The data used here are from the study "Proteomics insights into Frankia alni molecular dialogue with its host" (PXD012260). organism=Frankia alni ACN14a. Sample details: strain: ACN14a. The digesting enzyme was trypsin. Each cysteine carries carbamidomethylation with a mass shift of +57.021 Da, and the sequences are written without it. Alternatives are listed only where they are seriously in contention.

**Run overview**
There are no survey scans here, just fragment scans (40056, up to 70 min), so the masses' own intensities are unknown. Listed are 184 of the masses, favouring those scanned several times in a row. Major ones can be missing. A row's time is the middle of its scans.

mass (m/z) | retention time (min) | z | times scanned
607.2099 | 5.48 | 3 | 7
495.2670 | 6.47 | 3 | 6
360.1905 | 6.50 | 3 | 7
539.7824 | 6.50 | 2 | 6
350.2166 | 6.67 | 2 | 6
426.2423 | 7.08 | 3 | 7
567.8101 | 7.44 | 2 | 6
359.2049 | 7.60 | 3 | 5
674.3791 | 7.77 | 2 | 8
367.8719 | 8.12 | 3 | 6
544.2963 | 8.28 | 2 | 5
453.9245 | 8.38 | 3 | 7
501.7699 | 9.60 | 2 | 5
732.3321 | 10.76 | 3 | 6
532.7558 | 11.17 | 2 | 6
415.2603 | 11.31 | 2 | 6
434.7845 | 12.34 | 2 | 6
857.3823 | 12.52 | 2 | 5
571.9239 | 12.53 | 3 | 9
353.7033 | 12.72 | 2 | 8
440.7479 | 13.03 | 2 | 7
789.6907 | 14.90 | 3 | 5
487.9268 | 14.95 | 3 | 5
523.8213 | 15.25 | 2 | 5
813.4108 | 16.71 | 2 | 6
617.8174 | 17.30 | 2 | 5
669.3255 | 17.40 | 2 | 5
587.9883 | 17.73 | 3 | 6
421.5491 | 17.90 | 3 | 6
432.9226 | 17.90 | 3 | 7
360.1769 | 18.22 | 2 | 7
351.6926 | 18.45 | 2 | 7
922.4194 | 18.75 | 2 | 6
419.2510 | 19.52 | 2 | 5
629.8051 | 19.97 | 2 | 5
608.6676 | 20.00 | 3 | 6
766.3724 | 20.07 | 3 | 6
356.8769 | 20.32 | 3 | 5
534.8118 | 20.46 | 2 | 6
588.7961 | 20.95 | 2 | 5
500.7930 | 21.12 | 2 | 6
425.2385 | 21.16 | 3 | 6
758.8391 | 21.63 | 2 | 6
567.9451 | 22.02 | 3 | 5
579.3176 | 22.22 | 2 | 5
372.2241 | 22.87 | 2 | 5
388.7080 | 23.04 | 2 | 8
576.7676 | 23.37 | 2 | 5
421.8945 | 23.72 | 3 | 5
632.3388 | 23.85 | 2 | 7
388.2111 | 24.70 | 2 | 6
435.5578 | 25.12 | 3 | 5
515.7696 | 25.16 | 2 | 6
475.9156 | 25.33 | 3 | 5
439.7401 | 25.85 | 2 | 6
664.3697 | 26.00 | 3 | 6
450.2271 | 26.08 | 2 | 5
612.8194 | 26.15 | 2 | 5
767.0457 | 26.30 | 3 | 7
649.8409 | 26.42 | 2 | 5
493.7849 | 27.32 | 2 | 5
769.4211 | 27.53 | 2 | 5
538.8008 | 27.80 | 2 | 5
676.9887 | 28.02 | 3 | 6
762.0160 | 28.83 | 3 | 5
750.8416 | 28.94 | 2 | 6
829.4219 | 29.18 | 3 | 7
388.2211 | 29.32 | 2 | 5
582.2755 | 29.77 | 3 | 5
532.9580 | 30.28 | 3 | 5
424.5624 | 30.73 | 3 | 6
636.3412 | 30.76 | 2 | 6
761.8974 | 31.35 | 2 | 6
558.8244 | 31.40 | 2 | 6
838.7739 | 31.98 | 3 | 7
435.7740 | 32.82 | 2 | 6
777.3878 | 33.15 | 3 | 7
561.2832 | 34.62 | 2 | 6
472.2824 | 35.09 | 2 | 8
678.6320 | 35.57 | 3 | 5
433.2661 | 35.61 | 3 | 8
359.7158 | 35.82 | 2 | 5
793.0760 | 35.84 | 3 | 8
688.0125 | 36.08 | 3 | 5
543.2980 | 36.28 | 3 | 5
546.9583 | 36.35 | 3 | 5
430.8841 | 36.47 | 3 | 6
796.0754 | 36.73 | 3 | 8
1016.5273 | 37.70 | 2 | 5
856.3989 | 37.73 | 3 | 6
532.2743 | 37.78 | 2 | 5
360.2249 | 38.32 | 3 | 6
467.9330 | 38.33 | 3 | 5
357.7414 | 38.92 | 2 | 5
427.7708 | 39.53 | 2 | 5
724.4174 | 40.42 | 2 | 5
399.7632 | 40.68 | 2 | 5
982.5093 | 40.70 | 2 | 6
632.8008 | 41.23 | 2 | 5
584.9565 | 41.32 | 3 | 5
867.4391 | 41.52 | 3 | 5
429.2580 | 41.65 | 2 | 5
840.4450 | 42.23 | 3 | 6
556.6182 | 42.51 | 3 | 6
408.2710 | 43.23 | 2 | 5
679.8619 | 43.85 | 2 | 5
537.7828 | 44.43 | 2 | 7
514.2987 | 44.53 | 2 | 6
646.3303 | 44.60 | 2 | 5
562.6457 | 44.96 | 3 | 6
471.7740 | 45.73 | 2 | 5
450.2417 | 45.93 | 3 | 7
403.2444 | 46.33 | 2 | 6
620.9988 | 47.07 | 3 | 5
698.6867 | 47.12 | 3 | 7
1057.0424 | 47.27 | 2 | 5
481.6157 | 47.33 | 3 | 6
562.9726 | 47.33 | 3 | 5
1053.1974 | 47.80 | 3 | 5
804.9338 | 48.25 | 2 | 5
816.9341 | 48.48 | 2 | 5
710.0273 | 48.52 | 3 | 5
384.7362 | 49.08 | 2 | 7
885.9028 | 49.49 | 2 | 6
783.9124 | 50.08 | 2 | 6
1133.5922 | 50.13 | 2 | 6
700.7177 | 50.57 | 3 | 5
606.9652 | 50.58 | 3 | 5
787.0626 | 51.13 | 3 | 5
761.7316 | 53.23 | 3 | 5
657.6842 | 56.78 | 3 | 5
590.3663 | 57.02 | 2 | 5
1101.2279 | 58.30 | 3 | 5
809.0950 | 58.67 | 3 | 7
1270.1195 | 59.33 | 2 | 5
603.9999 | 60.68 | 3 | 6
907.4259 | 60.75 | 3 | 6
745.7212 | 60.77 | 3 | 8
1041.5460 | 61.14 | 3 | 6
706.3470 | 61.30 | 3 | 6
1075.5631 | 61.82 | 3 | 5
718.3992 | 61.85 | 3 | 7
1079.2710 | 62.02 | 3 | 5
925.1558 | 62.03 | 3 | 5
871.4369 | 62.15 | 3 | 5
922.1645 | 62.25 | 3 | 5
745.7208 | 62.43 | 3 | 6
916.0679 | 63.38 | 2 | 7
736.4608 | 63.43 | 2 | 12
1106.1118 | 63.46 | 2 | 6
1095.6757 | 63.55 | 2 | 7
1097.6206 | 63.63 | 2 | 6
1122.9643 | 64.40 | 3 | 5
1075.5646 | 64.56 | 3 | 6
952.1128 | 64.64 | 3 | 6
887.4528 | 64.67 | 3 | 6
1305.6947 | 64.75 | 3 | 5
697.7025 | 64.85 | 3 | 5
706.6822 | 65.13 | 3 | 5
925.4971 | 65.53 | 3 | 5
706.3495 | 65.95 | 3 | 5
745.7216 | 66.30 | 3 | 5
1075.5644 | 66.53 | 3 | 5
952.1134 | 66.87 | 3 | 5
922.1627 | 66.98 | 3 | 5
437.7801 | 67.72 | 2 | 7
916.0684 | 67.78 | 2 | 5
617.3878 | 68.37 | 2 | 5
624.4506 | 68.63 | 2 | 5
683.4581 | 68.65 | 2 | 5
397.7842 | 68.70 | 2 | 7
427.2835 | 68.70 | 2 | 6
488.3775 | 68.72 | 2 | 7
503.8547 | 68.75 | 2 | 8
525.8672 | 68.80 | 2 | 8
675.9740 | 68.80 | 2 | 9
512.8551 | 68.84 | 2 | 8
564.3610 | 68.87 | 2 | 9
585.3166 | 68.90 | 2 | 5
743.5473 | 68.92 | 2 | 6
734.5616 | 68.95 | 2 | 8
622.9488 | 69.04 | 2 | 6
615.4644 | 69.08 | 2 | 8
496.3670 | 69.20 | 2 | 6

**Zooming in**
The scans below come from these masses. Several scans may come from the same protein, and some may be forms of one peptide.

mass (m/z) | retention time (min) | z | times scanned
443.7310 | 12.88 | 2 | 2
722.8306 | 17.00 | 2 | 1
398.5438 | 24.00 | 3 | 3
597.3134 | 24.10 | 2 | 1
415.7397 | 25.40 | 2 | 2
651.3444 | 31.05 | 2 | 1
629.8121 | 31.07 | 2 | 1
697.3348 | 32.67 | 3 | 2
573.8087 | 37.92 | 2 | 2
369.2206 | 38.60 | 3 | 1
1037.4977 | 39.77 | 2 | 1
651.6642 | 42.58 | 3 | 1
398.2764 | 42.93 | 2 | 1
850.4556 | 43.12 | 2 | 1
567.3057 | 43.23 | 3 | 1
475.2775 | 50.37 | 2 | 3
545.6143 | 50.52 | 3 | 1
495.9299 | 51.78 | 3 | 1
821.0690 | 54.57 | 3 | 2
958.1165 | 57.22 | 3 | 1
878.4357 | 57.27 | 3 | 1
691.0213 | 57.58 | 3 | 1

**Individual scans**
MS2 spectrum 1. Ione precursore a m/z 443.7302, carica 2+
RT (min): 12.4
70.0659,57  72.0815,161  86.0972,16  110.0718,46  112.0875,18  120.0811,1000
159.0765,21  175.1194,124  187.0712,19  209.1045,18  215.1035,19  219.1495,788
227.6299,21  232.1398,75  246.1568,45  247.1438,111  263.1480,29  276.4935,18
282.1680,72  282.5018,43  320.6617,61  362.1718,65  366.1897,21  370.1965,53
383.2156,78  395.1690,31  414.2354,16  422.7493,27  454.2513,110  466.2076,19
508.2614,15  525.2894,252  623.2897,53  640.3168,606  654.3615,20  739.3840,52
Possible sequences: {"FVDAAHAR": "very strong, 99%"}
Explained peaks:
imm(F): 120.0811
a2: 219.1495
y6: 640.3168
y5: 525.2894
imm(V): 72.0815
y1: 175.1194
b2: 247.1438
y4: 454.2513
y3: 383.2156
b3: 362.1718
y6++: 320.6617
y7++: 370.1965
b6-H2O: 623.2897
y7: 739.3840
imm(H): 110.0718
y2: 246.1568
int. DAAH: 395.1690
y5++: 263.1480
y3-NH3: 366.1897
y4++: 227.6299
int. DA-CO: 159.0765
int. DA: 187.0712
int. VD: 215.1035
imm(R-NH3): 112.0875
int. AH: 209.1045
y5-NH3: 508.2614

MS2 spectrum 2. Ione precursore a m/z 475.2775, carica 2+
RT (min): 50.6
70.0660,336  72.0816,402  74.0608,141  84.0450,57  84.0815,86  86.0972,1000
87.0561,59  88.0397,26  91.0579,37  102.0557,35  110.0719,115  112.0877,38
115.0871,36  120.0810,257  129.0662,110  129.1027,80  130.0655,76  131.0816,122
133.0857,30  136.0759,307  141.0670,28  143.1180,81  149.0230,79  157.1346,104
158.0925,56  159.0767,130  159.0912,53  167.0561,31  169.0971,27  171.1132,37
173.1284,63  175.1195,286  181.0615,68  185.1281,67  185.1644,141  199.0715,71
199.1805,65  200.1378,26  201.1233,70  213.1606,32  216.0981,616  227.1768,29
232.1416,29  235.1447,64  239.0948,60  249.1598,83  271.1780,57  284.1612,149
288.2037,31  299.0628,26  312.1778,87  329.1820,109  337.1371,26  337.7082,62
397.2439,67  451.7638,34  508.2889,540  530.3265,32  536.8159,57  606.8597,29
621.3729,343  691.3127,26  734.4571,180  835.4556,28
Possible sequences: {"TNLLGYLR": "very strong, 99%"}
Explained peaks:
imm(L/I): 86.0972
b2: 216.0981
y4: 508.2889
y5: 621.3729
imm(Y): 136.0759
y1: 175.1195
y6: 734.4571
a1: 74.0608
b3: 329.1820
int. LG-CO: 143.1180
b2-NH3: 199.0715
int. LL-CO: 199.1805
imm(N): 87.0561
y2-NH3: 271.1780
y1-NH3: 158.0925
imm(R-NH3): 112.0877
int. LG: 171.1132
y2: 288.2037
int. LL: 227.1768

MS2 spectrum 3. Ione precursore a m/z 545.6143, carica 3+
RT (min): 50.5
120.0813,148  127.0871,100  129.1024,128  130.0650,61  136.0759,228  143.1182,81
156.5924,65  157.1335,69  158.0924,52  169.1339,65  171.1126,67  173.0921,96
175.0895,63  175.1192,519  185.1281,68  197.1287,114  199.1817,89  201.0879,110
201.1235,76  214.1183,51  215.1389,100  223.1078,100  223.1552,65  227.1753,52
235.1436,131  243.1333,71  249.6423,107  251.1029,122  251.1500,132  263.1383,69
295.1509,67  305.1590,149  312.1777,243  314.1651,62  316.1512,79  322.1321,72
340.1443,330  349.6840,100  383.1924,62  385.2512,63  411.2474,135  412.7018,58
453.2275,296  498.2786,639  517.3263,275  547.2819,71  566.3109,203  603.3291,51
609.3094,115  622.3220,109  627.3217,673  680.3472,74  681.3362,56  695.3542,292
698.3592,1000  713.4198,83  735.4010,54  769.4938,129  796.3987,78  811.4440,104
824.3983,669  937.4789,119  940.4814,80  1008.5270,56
Possible sequences: {"AMHLLEEIAESVHR": "very strong, 99%"}
Explained peaks:
y6: 698.3592
y5: 627.3217
b7: 824.3983
y4: 498.2786
y1: 175.1192
b3: 340.1443
b4: 453.2275
b6: 695.3542
y2: 312.1777
b5: 566.3109
y5-H2O++: 305.1590
y3: 411.2474
int. HL: 251.1500
b8: 937.4789
y5-H2O: 609.3094
int. AE: 201.0879
y4++: 249.6423
y7: 811.4440
int. LE-CO: 215.1389
y6++: 349.6840
int. AE-CO: 173.0921
int. LL-CO: 199.1817
y8: 940.4814
int. ESV: 316.1512
a7: 796.3987
y6-H2O: 680.3472
b3-H2O: 322.1321
int. LE: 243.1333
int. IA-CO: 157.1335
int. IA: 185.1281
y2-NH3: 295.1509
int. HL-CO: 223.1552
y2++: 156.5924
a2: 175.0895
y5++: 314.1651
b7++: 412.7018
b9: 1008.5270
y6-NH3: 681.3362
y1-NH3: 158.0924
int. LL: 227.1753

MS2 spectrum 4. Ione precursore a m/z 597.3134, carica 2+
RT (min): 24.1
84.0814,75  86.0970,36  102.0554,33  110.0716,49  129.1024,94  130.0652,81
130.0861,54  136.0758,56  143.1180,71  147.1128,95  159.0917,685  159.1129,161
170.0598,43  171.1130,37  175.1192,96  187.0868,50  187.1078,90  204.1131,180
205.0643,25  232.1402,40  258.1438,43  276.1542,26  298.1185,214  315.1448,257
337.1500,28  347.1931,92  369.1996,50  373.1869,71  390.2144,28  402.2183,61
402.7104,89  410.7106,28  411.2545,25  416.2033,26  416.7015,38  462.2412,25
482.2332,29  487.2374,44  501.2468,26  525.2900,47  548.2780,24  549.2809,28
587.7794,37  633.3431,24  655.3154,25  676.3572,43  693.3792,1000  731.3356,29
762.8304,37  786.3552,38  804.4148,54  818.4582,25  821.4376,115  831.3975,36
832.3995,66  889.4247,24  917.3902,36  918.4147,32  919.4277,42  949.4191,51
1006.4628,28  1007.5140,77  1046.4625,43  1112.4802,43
Possible sequences: {"SVWQPAGVHGR": "very strong, 99%"}
Explained peaks:
y7: 693.3792
imm(W): 159.0917
int. WQ: 315.1448
a2: 159.1129
y8: 821.4376
y1: 175.1192
y7++: 347.1931
b2: 187.1078
y8-NH3++: 402.7104
y9: 1007.5140
b3: 373.1869
y8-NH3: 804.4148
y3: 369.1996
imm(H): 110.0716
y5: 525.2900
y7-NH3: 676.3572
y2: 232.1402
b4: 501.2468
Further peaks fit a co-eluting peptide: VAPSSTHYYMEDVHR (3+), giving b2 171.1130, y5 655.3154, y6 786.3552, y7 949.4191, b9 1006.4628, y8 1112.4802

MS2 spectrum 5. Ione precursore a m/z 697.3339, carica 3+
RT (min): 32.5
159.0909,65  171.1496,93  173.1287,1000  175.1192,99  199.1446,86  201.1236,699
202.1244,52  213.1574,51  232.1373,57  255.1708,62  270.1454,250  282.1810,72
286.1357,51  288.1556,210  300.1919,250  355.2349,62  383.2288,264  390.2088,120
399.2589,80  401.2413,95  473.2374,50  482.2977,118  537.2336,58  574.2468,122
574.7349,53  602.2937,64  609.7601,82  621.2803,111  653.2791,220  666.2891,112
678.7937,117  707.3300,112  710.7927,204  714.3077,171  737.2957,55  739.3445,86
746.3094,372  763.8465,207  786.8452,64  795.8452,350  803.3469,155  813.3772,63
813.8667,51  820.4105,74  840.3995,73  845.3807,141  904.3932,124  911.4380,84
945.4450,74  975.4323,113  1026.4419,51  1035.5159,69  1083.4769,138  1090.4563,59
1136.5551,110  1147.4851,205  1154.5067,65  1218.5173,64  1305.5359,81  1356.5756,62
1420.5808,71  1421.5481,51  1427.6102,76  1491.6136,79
Possible sequences: {"TVSLVVADSAGDATHEM[Oxidation]SAGR": "very strong, 99%"}
Explained peaks:
a2: 173.1287
b2: 201.1236
y15++: 746.3094
y16++: 795.8452
b4-H2O: 383.2288
b3-H2O: 270.1454
int. VSL: 300.1919
y13++: 653.2791
b3: 288.1556
y16-CH4SO++: 763.8465
y11: 1147.4851
y14++: 710.7927
y15-CH4SO++: 714.3077
y7: 803.3469
y17++: 845.3807
y11-CH4SO: 1083.4769
y8: 904.3932
y11++: 574.2468
y4: 390.2088
b5-H2O: 482.2977
y14-CH4SO++: 678.7937
y9: 975.4323
y6: 666.2891
y13-CH4SO++: 621.2803
y1: 175.1192
b4: 401.2413
int. VV-CO: 171.1496
y7-CH4SO: 739.3445
int. VV: 199.1446
y9-CH4SO: 911.4380
y12++: 609.7601
y13: 1305.5359
int. VSLV: 399.2589
y15: 1491.6136
y15-CH4SO: 1427.6102
y19++: 945.4450
y8-CH4SO: 840.3995
int. VSL-H2O: 282.1810
y14: 1420.5808
y12: 1218.5173
y6-CH4SO: 602.2937
y16-H2O++: 786.8452
y17-CH4SO++: 813.3772
y14-CH4SO: 1356.5756
y10: 1090.4563
y2: 232.1373
b2 isotope: 202.1244

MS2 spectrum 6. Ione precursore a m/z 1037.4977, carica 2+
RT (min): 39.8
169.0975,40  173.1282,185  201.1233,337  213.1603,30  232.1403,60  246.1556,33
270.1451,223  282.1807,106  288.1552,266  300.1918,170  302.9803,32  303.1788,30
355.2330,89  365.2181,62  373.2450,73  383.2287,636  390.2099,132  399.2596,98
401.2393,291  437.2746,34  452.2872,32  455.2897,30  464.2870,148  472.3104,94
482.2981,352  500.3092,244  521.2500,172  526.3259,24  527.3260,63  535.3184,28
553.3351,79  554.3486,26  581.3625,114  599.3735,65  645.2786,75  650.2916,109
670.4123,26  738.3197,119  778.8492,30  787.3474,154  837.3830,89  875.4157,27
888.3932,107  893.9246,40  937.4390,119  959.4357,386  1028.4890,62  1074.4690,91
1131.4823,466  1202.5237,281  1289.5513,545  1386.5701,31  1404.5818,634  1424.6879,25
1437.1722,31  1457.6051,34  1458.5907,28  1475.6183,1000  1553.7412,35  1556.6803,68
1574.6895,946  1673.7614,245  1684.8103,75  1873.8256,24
Compared with scan 5, this peptide measures about 16.00 Da lighter. Recurring here: scan 5's b2, b3, b4, y2 and y4. Moved by the same mass: scan 5's y6 to 650.2916, y7 to 787.3474, y8 to 888.3932, y9 to 959.4357, y10 to 1074.4690.
Possible sequences: {"TVSLVVADSAGDATHEMSAGR": "very strong, 99%"}
Explained peaks:
y15: 1475.6183
y16: 1574.6895
b4-H2O: 383.2287
y14: 1404.5818
y13: 1289.5513
y11: 1131.4823
y9: 959.4357
b5-H2O: 482.2981
b2: 201.1233
b4: 401.2393
y12: 1202.5237
b3: 288.1552
y17: 1673.7614
b5: 500.3092
b3-H2O: 270.1451
a2: 173.1282
y5: 521.2500
int. VSL: 300.1918
y7: 787.3474
y4: 390.2099
y15++: 738.3197
y19++: 937.4390
b6-H2O: 581.3625
y6: 650.2916
y8: 888.3932
int. VSL-H2O: 282.1807
int. VSLV: 399.2596
a5: 472.3104
y10: 1074.4690
y17++: 837.3830
y13++: 645.2786
a4: 373.2450
y16-H2O: 1556.6803
b6: 599.3735
parent-H2O++: 1028.4890
y2: 232.1403
y18++: 893.9246
b16: 1553.7412
y15-H2O: 1457.6051
y14-H2O: 1386.5701
y3: 303.1788
y16-H2O++: 778.8492
int. LV: 213.1603
y15-NH3: 1458.5907
b7: 670.4123
b15: 1424.6879

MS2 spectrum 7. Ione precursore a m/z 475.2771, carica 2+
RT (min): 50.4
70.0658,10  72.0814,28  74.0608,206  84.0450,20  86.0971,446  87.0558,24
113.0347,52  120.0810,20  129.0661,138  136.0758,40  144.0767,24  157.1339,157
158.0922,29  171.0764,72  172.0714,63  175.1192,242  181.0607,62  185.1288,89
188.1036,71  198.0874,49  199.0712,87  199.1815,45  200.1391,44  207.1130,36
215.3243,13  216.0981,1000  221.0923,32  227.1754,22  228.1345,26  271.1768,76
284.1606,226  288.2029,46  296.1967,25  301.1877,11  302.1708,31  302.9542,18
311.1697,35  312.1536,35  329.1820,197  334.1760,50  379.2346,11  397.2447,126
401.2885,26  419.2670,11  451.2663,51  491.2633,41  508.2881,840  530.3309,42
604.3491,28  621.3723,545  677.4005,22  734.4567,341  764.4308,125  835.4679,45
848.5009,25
The same precursor as scan 2 and at about the same time. Recurring here: scan 2's b2, b3, y1, y2, y4, y5 and y6.
Possible sequences: {"TNLLGYLR": "very strong, 99%"}
Explained peaks:
b2: 216.0981
y4: 508.2881
y5: 621.3723
imm(L/I): 86.0971
y6: 734.4567
y1: 175.1192
a1: 74.0608
b3: 329.1820
b2-NH3: 199.0712
y2-NH3: 271.1768
a2: 188.1036
y3: 451.2663
int. LGY: 334.1760
b2-H2O: 198.0874
y2: 288.2029
int. LL-CO: 199.1815
int. NL-CO: 200.1391
y4-NH3: 491.2633
imm(Y): 136.0758
b3-H2O: 311.1697
b3-NH3: 312.1536
int. GY: 221.0923
y1-NH3: 158.0922
y5-NH3: 604.3491
int. NL: 228.1345
y7: 848.5009
imm(N): 87.0558
int. LL: 227.1754
a3: 301.1877

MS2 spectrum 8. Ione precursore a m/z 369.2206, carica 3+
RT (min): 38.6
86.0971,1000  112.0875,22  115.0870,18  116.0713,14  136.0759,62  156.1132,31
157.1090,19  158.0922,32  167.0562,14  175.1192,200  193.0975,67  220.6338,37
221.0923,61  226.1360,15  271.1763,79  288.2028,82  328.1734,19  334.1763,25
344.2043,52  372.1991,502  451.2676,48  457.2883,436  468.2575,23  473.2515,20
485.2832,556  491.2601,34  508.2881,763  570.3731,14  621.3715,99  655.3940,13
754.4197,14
Relative to scan 2, this peptide measures about 156.10 Da heavier. Shared peaks include scan 2's y1, y2, y4 and y5. Moved by the same mass: that scan's b2 to 372.1991 (b3 here), b3 to 485.2832 (b4 here).
Possible sequences: {"RTNLLGYLR": "very strong, 99%"}
Explained peaks:
imm(L/I): 86.0971
y4: 508.2881
b4: 485.2832
b3: 372.1991
a4: 457.2883
y1: 175.1192
y5: 621.3715
y2: 288.2028
y2-NH3: 271.1763
int. GY-CO: 193.0975
imm(Y): 136.0759
int. GY: 221.0923
a3: 344.2043
y3: 451.2676
y4-NH3: 491.2601
y1-NH3: 158.0922
int. LGY: 334.1763
b4-NH3: 468.2575
imm(R-NH3): 112.0875
y1-H2O: 157.1090
y3++: 226.1360
b6: 655.3940

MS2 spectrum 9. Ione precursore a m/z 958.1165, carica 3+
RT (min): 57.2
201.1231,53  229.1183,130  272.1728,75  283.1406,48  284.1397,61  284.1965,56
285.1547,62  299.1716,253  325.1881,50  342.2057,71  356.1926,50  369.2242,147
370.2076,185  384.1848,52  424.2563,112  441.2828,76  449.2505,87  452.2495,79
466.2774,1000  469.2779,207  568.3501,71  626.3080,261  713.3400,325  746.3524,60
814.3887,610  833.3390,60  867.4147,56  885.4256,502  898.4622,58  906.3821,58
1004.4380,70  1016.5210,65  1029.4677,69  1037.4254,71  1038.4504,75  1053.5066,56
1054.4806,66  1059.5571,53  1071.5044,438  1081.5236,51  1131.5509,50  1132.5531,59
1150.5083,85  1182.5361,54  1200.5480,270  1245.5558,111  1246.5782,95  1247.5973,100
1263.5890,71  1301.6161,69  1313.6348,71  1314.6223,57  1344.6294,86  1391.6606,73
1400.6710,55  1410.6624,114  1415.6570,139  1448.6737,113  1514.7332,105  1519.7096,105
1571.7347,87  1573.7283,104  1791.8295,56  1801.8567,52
Possible sequences: {"GQLAVVDDPWGYGNSLEWATSCPPPR": "very strong, 99%"}
Explained peaks:
y4: 466.2774
y7: 814.3887
y8: 885.4256
y9: 1071.5044
y6: 713.3400
y10: 1200.5480
y5: 626.3080
b3: 299.1716
b5: 469.2779
b4: 370.2076
y3: 369.2242
y14: 1571.7347
y4-NH3: 449.2505
b5-NH3: 452.2495
a5: 441.2828
y2: 272.1728
y11: 1313.6348
b6: 568.3501
y18-NH3++: 1029.4677
b12: 1301.6161
y9-NH3: 1054.4806
int. PW: 284.1397
int. LAV: 284.1965
y9-H2O: 1053.5066
y16: 1791.8295
y8-H2O: 867.4147
y12: 1400.6710
y10-H2O: 1182.5361
int. SL: 201.1231
b17: 1801.8567
b10: 1081.5236
Further peaks fit a co-eluting peptide: SGGTVVAVNDEFFAFAER (2+), giving y10 1245.5558, y11 1344.6294, y12 1415.6570, y13 1514.7332

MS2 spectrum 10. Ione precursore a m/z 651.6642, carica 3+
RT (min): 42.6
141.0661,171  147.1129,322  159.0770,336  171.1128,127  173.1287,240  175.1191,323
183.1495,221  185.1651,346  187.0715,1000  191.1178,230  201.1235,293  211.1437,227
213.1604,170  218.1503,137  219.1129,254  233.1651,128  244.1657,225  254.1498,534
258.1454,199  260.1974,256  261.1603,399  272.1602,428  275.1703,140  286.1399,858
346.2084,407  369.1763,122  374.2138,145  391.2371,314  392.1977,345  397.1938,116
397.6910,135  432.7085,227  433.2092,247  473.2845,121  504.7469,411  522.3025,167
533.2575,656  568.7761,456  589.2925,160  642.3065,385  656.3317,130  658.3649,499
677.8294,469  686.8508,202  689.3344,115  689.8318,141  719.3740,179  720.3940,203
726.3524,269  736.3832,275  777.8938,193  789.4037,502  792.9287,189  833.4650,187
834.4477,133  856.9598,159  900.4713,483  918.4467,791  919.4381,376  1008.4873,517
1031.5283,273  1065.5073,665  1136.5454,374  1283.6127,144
Possible sequences: {"GEVLSIAFAGPGQHQDAGAK": "very strong, 99%"}
Explained peaks:
b2: 187.0715
b3: 286.1399
y11: 1065.5073
y11++: 533.2575
int. SIA-H2O: 254.1498
y10: 1008.4873
y14++: 677.8294
y12++: 568.7761
int. SIA: 272.1602
y10++: 504.7469
y4: 346.2084
y13++: 642.3065
y12: 1136.5454
int. VL-CO: 185.1651
a2: 159.0770
y1: 147.1129
y2-NH3: 201.1235
y7: 726.3524
int. AF: 219.1129
int. AF-CO: 191.1178
a3: 258.1454
y16++: 777.8938
int. VL: 213.1604
y6: 589.2925
y13: 1283.6127
y3: 275.1703
y2: 218.1503

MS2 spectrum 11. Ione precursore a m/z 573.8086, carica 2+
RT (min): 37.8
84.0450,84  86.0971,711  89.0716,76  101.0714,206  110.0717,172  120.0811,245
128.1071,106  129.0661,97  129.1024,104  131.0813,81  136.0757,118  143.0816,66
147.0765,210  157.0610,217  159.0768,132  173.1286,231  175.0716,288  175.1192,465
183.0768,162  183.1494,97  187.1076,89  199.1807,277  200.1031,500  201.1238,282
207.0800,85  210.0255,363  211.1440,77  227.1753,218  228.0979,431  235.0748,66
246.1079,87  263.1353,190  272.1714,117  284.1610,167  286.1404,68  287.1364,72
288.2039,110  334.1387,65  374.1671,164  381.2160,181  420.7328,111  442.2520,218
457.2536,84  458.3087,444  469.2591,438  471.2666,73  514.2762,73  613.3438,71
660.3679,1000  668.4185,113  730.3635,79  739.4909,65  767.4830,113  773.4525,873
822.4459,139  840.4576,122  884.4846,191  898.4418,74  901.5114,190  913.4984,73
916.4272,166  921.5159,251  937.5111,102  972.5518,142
Possible sequences: {"SSAQLSDGLLR": "very strong, 99%"}
Explained peaks:
y6: 660.3679
y7: 773.4525
imm(L/I): 86.0971
int. AQ: 200.1031
y1: 175.1192
y4: 458.3087
b3-H2O: 228.0979
b2: 175.0716
int. LS: 201.1238
int. LS-CO: 173.1286
y8-H2O++: 442.2520
b2-H2O: 157.0610
a2: 147.0765
imm(Q): 101.0714
y8-NH3: 884.4846
y8: 901.5114
b4: 374.1671
y9: 972.5518
int. SA: 159.0768
y2: 288.2039
b3: 246.1079
imm(Q-NH3): 84.0450
int. SA-CO: 131.0813
int. SAQ: 287.1364
int. DGL: 286.1404
Further peaks fit a co-eluting peptide: ILVADRVPPPA (2+), giving y2 187.1076, b2 227.1753, y3 284.1610, y4 381.2160, b7 767.4830, y8 822.4459, y9 921.5159

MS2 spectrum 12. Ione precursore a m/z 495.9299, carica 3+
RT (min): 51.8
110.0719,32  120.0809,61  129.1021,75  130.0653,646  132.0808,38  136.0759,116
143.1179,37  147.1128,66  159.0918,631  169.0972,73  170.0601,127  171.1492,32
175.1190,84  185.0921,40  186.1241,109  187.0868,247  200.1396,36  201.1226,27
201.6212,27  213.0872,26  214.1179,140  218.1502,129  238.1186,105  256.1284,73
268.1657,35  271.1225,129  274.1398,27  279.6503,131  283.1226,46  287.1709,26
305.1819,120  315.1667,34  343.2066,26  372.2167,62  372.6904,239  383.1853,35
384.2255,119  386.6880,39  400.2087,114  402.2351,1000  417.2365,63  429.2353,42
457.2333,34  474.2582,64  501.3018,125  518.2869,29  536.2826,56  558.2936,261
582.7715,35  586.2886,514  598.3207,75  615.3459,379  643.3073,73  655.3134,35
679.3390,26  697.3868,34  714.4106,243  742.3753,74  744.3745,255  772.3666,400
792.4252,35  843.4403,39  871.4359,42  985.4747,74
Possible sequences: {"RGWWWVNVPSAK": "very strong, 99%"}
Explained peaks:
y4: 402.2351
imm(W): 159.0918
b4: 586.2886
b5: 772.3666
y6: 615.3459
a4: 558.2936
a5: 744.3745
y7: 714.4106
int. VN: 214.1179
y2: 218.1502
y5: 501.3018
y3: 305.1819
y4-H2O: 384.2255
b3: 400.2087
int. VN-CO: 186.1241
int. PSA-H2O: 238.1186
y6-NH3: 598.3207
y1-H2O: 129.1021
b7: 985.4747
int. PSA: 256.1284
y1: 147.1128
a3: 372.2167
b6: 871.4359
int. PS: 185.0921
b5++: 386.6880
a6: 843.4403
y2-H2O: 200.1396
b3-NH3: 383.1853
y7-NH3: 697.3868
y2-NH3: 201.1226
y4++: 201.6212
y3-H2O: 287.1709

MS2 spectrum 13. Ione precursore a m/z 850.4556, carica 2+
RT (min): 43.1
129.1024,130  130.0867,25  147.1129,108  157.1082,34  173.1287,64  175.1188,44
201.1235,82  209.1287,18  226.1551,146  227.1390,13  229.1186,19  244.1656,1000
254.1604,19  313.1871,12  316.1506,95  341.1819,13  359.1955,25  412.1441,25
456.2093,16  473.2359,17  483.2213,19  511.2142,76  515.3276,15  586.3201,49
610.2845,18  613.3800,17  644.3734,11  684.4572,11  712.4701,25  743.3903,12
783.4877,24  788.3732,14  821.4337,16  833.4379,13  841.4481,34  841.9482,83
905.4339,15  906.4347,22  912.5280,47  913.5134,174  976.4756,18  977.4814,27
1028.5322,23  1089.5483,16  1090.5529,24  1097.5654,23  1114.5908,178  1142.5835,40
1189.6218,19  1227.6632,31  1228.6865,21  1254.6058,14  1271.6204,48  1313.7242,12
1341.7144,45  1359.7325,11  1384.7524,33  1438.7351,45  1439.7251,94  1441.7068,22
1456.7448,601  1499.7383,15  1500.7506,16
Possible sequences: {"RPLFVVAESDLNDPK": "very strong, 99%"}
Explained peaks:
y2: 244.1656
b13: 1456.7448
b10: 1114.5908
y2-H2O: 226.1551
y1-H2O: 129.1024
y1: 147.1129
int. SDL: 316.1506
b13-NH3: 1439.7251
parent-NH3++: 841.9482
int. DL-CO: 201.1235
y5: 586.3201
b8: 912.5280
b13-H2O: 1438.7351
b12: 1341.7144
parent-H2O++: 841.4481
b11: 1227.6632
y1-NH3: 130.0867
y3: 359.1955
b7: 783.4877
b10-NH3: 1097.5654
int. DL: 229.1186
b2: 254.1604
y4: 473.2359
b5: 613.3800
y4-NH3: 456.2093
y7: 788.3732
y2-NH3: 227.1390
y3-H2O: 341.1819
a12: 1313.7242

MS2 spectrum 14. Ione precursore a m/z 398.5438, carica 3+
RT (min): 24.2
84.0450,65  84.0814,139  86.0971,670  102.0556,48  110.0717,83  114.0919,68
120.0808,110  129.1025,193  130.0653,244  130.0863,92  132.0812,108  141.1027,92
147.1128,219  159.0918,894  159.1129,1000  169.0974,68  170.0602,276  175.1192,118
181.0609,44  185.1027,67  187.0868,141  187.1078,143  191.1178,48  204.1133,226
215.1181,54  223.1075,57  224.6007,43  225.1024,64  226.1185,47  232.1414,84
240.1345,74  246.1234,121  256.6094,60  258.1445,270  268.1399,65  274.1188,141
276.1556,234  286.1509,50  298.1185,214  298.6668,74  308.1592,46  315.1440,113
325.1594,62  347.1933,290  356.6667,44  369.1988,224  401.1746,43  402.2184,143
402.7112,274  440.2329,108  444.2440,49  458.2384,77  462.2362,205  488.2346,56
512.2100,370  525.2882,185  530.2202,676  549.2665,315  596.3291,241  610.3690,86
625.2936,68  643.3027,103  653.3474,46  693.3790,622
The same neutral mass as scan 4, in a different charge state and at about the same time. Recurring here: that scan's b2, y1, y2, y3, y5, y7 and y7++.
Possible sequences: {"SVWQPAGVHGR": "very strong, 99%"}
Explained peaks:
a2: 159.1129
imm(W): 159.0918
y7: 693.3790
y7++: 347.1933
y8-NH3++: 402.7112
y6: 596.3291
y3: 369.1988
y5: 525.2882
b2: 187.1078
y1: 175.1192
y2: 232.1414
imm(H): 110.0717
y6++: 298.6668
b2-H2O: 169.0974
y3++: 185.1027
imm(Q-NH3): 84.0450
int. PAG: 226.1185
Further peaks fit a co-eluting peptide: EREDLSWEK (3+), giving y1 147.1128, y2 276.1556, b2 286.1509, y3 462.2362, b4 530.2202, y4 549.2665, b5 643.3027

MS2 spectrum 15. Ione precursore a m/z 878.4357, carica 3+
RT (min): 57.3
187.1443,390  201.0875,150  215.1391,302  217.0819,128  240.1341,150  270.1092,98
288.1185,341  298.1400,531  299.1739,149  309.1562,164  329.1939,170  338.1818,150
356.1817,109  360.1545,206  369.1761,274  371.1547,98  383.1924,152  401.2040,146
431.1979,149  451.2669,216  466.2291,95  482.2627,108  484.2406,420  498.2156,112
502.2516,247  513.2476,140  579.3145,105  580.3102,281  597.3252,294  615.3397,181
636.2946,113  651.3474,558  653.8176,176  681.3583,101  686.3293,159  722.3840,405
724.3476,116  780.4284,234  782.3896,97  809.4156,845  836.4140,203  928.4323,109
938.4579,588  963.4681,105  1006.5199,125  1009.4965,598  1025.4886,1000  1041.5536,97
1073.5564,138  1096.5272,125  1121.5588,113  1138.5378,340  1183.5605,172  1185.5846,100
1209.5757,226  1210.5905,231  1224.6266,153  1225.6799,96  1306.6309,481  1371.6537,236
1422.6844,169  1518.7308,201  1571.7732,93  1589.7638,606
Possible sequences: {"QAVPLDGVPFDAPAASAPGFTYMPGR isolated at M+1": "strong, 90%"}
Explained peaks:
y9: 1025.4886
int. DGVP: 369.1761
b8: 780.4284
int. PFD: 360.1545
y11: 1183.5605
y3: 329.1939
y14: 1422.6844
int. PLDG: 383.1924
int. APA: 240.1341
b3: 299.1739
y9++: 513.2476
y10: 1096.5272
y6: 724.3476
b11-H2O: 1121.5588
y8: 928.4323
int. PLDGV: 482.2627
int. PLDGVP: 579.3145
b7: 681.3583

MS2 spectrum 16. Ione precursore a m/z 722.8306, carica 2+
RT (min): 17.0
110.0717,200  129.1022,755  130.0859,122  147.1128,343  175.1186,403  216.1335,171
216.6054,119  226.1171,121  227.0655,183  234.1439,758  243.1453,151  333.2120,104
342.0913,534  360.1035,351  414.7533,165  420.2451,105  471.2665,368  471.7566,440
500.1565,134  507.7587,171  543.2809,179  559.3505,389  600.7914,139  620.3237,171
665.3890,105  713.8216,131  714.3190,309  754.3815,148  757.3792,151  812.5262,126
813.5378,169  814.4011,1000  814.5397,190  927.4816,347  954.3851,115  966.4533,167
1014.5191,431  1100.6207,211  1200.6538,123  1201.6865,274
Possible sequences: {"EDDASIGHEASVSK": "very strong, 99%"}
Explained peaks:
y8: 814.4011
y2: 234.1439
y1-H2O: 129.1022
b3-H2O: 342.0913
y10: 1014.5191
b3: 360.1035
y9: 927.4816
y1: 147.1128
parent-NH3++: 714.3190
imm(H): 110.0717
b2-H2O: 227.0655
y11++: 543.2809
y6: 620.3237
y10++: 507.7587
y2-H2O: 216.1335
y7: 757.3792
y12++: 600.7914
b5-H2O: 500.1565
parent-H2O++: 713.8216
y1-NH3: 130.0859
b9: 954.3851
y4: 420.2451
y3: 333.2120

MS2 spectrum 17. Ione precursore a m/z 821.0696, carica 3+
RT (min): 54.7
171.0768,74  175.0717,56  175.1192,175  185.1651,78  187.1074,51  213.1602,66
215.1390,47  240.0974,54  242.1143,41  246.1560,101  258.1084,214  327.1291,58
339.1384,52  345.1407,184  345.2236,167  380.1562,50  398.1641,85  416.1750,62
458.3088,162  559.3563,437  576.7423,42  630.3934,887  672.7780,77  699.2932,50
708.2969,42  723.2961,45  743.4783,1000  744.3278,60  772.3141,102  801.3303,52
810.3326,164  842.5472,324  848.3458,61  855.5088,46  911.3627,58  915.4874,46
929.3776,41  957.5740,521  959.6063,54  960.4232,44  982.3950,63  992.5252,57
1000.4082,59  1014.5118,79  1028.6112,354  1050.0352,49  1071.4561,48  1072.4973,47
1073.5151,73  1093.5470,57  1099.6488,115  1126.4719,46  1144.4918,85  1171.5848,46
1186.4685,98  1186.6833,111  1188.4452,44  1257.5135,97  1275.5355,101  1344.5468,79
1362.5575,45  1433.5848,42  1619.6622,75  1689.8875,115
Possible sequences: {"RASLALRHEPWSSADTAVLATR, carrying an iron(III) ion in place of three protons (+52.911 Da) at an undetermined site": "weak, 40%"}
Explained peaks:
y6: 630.3934
y5: 559.3563
y1: 175.1192
y11: 1144.4918
y11-H2O: 1126.4719

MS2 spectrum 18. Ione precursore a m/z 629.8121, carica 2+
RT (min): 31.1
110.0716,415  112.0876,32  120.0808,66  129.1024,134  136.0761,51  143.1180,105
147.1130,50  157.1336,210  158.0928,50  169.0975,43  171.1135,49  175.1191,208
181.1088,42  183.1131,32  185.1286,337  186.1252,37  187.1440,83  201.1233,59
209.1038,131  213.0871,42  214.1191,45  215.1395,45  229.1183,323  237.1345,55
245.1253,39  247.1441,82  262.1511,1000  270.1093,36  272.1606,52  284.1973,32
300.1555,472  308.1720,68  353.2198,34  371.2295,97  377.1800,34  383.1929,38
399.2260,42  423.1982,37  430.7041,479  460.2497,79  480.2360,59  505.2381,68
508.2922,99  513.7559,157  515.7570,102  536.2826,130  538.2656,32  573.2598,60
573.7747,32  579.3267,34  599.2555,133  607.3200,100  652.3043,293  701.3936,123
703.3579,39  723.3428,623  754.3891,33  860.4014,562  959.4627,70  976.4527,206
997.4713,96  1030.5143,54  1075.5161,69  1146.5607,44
Possible sequences: {"LDAVHAFQDSR": "very strong, 99%"}
Explained peaks:
y2: 262.1511
y6: 723.3428
y7: 860.4014
y7++: 430.7041
b3: 300.1555
imm(H): 110.0716
b2: 229.1183
y5: 652.3043
y1: 175.1191
int. HA: 209.1038
b5: 536.2826
int. AV-CO: 143.1180
y9++: 515.7570
b6: 607.3200
a4: 371.2295
b9: 997.4713
y8: 959.4627
y4: 505.2381
int. AVH: 308.1720
imm(F): 120.0808
a2: 201.1233
y8++: 480.2360
int. VH: 237.1345
y9: 1030.5143
a3: 272.1606
y1-NH3: 158.0928
int. AV: 171.1135
b4: 399.2260
int. HA-CO: 181.1088
y2-NH3: 245.1253
int. DAVH: 423.1982
a6: 579.3267
y3: 377.1800
b7: 754.3891
imm(R-NH3): 112.0876

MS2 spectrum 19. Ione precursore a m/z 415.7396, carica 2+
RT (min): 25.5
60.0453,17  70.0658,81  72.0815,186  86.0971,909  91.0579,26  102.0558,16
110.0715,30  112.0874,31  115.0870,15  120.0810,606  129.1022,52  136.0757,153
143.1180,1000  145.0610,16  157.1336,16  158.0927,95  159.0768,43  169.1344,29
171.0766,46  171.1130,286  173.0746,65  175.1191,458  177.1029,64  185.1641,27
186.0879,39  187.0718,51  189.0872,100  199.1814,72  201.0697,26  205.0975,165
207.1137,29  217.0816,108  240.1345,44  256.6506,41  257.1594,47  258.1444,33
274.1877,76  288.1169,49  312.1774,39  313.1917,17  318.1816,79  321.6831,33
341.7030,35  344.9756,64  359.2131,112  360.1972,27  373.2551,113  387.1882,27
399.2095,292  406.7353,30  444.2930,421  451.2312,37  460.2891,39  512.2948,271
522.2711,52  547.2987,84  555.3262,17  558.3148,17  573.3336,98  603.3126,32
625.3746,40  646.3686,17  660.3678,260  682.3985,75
Possible sequences: {"GLSEAVVR": "very strong, 99%"}
Explained peaks:
a2: 143.1180
imm(L/I): 86.0971
y1: 175.1191
y4: 444.2930
b2: 171.1130
y6: 660.3678
imm(V): 72.0815
y3: 373.2551
int. SE: 217.0816
int. SE-CO: 189.0872
y5: 573.3336
y1-NH3: 158.0927
y2: 274.1877
int. SEA: 288.1169
y2-NH3: 257.1594
b3-H2O: 240.1345
b3: 258.1444
y6-H2O++: 321.6831
imm(R-NH3): 112.0874
parent-H2O++: 406.7353
b4: 387.1882
y5-H2O: 555.3262
imm(S): 60.0453
imm(E): 102.0558
Further peaks fit a co-eluting peptide: FGLISHR (2+), giving b2 205.0975, y2 312.1774, b3 318.1816, y3 399.2095, y4 512.2948, y5 625.3746, y6 682.3985

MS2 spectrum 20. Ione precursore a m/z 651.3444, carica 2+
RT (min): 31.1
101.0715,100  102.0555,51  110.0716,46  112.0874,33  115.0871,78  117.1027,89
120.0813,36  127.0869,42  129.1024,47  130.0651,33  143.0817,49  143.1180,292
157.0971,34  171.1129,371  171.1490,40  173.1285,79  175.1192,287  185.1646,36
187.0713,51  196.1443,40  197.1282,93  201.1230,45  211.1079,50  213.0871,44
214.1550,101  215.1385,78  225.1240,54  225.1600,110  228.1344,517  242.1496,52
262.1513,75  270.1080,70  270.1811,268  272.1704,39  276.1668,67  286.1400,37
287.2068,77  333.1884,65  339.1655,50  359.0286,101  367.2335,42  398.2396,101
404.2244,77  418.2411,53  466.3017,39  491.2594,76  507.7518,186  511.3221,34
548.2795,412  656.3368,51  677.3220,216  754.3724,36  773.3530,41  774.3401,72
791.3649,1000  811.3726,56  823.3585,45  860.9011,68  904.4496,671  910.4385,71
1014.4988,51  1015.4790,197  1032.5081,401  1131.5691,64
Possible sequences: {"GLVQINEGSAASR": "very strong, 99%"}
Explained peaks:
y8: 791.3649
y9: 904.4496
int. VQ: 228.1344
y6: 548.2795
y10: 1032.5081
b2: 171.1129
a2: 143.1180
y1: 175.1192
b3: 270.1811
y7: 677.3220
y10-NH3: 1015.4790
y10-H2O++: 507.7518
b4: 398.2396
int. QI-CO: 214.1550
imm(Q): 101.0715
int. AA-CO: 115.0871
y4: 404.2244
y5: 491.2594
y2: 262.1513
y8-NH3: 774.3401
y3: 333.1884
y11: 1131.5691
int. QI: 242.1496
int. EG: 187.0713
imm(E): 102.0555
y10-H2O: 1014.4988
y7++: 339.1655
int. AA: 143.0817
y8-H2O: 773.3530
b5: 511.3221
imm(R-NH3): 112.0874

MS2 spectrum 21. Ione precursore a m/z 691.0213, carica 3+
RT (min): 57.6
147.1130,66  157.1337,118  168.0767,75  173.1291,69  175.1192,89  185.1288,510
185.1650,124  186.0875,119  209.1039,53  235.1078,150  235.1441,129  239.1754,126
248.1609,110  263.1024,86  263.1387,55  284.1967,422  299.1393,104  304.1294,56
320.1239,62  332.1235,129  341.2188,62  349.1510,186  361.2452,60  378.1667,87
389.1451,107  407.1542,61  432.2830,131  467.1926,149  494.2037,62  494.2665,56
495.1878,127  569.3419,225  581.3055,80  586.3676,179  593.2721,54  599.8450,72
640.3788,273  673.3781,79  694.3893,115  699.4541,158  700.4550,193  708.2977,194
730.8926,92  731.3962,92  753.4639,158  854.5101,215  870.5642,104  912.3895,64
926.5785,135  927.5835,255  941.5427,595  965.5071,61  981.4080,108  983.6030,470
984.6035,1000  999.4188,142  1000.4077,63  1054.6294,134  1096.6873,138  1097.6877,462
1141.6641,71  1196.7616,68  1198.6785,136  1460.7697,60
Possible sequences: {"QGYYVDFGSISTLAHALTK": "very strong, 99%"}
Explained peaks:
y9: 941.5427
y6: 640.3788
y5: 569.3419
y8: 854.5101
b6-H2O: 708.2977
b3: 349.1510
y7: 753.4639
b9-H2O: 999.4188
y12: 1198.6785
y10: 1054.6294
y4: 432.2830
b3-NH3: 332.1235
b4-NH3: 495.1878
b2: 186.0875
y2: 248.1609
y14++ isotope: 731.3962
y14++: 730.8926
int. YVD: 378.1667
y13++: 673.3781
b2-H2O: 168.0767
y12++: 599.8450
y11: 1141.6641
y1: 147.1130
b8-H2O: 912.3895
b9-NH3: 1000.4077
int. DFG: 320.1239
b4-H2O: 494.2037
int. DFGS: 407.1542
y3: 361.2452
y14: 1460.7697
b5-H2O: 593.2721

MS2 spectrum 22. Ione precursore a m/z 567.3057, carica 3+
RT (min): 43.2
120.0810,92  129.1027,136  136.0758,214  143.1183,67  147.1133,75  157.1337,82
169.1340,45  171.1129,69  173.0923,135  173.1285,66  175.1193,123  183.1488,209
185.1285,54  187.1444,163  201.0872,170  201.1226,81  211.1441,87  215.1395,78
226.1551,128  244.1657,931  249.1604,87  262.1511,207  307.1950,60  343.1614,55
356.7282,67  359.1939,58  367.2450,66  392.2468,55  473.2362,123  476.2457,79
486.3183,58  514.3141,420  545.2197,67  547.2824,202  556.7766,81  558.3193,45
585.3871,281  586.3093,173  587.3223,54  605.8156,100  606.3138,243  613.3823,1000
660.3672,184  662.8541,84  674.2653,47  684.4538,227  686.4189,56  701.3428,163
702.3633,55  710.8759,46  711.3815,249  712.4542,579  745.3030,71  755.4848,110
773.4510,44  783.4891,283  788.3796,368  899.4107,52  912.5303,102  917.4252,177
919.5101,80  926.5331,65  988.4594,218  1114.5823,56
The same neutral mass as scan 13, in a different charge state and at about the same time. The peaks in common include that scan's b7, b8, b10, y1, y2, y3, y4 and y7.
Possible sequences: {"RPLFVVAESDLNDPK": "very strong, 99%"}
Explained peaks:
b5: 613.3823
y2: 244.1657
b6: 712.4542
b4: 514.3141
y7: 788.3796
b7: 783.4891
a5: 585.3871
a6: 684.4538
y9: 988.4594
int. PL-CO: 183.1488
y8: 917.4252
int. AE: 201.0872
y6: 701.3428
y1-H2O: 129.1027
int. AE-CO: 173.0923
y2-H2O: 226.1551
y4: 473.2362
b3-H2O++: 175.1193
b8: 912.5303
imm(F): 120.0810
int. PL: 211.1441
b12-NH3++: 662.8541
y1: 147.1133
int. VA: 171.1129
b6++: 356.7282
int. VA-CO: 143.1183
b3: 367.2450
b5++: 307.1950
a4: 486.3183
y3: 359.1939
b10: 1114.5823
int. DLN: 343.1614
b7++: 392.2468
y8-H2O: 899.4107
Further peaks fit a co-eluting peptide: VKTASAPVTAILAVDSR (3+), giving y2 262.1511, y4 476.2457, y5 547.2824, y6 660.3672, y7 773.4510, b10 926.5331

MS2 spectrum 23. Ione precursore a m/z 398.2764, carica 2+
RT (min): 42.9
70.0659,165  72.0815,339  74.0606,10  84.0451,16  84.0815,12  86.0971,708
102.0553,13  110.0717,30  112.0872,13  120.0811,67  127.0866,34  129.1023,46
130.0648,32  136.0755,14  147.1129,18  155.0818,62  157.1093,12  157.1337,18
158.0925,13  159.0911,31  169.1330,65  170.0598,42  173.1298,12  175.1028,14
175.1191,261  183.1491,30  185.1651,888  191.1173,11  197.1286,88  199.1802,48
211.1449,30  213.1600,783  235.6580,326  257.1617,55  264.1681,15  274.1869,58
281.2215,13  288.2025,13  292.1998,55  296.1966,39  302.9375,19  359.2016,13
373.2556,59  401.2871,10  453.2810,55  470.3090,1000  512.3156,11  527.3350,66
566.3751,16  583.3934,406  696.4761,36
Possible sequences: {"VLLPVVR": "very strong, 99%"}
Explained peaks:
y4: 470.3090
a2: 185.1651
b2: 213.1600
imm(L/I): 86.0971
y5: 583.3934
imm(V): 72.0815
y4++: 235.6580
y1: 175.1191
imm(P): 70.0659
int. PV: 197.1286
int. PV-CO: 169.1330
y3: 373.2556
y2: 274.1869
y2-NH3: 257.1617
y5++: 292.1998
y4-NH3: 453.2810
int. PVV: 296.1966
y6: 696.4761
int. LP-CO: 183.1491
int. LP: 211.1449
imm(R-NH3): 112.0872
y1-NH3: 158.0925
y1-H2O: 157.1093

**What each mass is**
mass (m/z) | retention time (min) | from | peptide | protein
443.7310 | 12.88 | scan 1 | FVDAAHAR | treZ
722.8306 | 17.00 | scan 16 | EDDASIGHEASVSK | sufB
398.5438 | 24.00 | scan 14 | SVWQPAGVHGR | treZ
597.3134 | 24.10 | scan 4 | SVWQPAGVHGR | treZ
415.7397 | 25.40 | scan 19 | GLSEAVVR | sufB
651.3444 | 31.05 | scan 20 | GLVQINEGSAASR | sufB
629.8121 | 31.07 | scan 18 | LDAVHAFQDSR | treZ
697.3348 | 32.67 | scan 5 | TVSLVVADSAGDATHEM[Oxidation]SAGR | treZ
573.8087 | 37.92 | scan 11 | SSAQLSDGLLR | treZ
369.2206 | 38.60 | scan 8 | RTNLLGYLR | cyoB
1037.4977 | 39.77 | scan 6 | TVSLVVADSAGDATHEMSAGR | treZ
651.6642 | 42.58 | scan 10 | GEVLSIAFAGPGQHQDAGAK | sufB
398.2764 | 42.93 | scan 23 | VLLPVVR | 5-formyltetrahydrofolate cyclo-ligase (Q0RC09)
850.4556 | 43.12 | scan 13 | RPLFVVAESDLNDPK | treZ
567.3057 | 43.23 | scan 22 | RPLFVVAESDLNDPK | treZ
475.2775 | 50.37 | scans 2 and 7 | TNLLGYLR | cyoB
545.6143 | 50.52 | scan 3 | AMHLLEEIAESVHR | treZ
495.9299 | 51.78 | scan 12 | RGWWWVNVPSAK | treZ
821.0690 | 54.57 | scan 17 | RASLALRHEPWSSADTAVLATR + an iron(III) ion in place of three protons (+52.911 Da) (site open) (only a guess) | 5-formyltetrahydrofolate cyclo-ligase (Q0RC09), if the peptide is right
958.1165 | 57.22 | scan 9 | GQLAVVDDPWGYGNSLEWATSCPPPR | cyoB
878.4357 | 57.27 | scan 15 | QAVPLDGVPFDAPAASAPGFTYMPGR isolated at M+1 | treZ
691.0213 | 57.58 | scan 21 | QGYYVDFGSISTLAHALTK | treZ

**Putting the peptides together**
- Scans 1, 3, 4, 5, 6, 11, 12, 13, 14, 15, 18, 21 and 22: 10 peptides of Malto-oligosyltrehalose trehalohydrolase (treZ, Q0RNX1). These scans cover residues 13-45, 66-76, 171-178, 249-273, 280-294, 327-345, 393-403 and 544-569 of its 587 residues.
- Scans 2, 7, 8 and 9: 3 peptides of Cytochrome c oxidase subunit 1 (cyoB, Q0RFI1). These scans cover residues 19-27 and 496-521 of its 557 residues.
- Scans 10, 16, 19 and 20: 4 peptides of Transport protein associated with Fe-S cluster assembly (sufB, Q0RH29). These scans cover residues 32-39, 316-335, 363-375 and 401-414 of its 470 residues.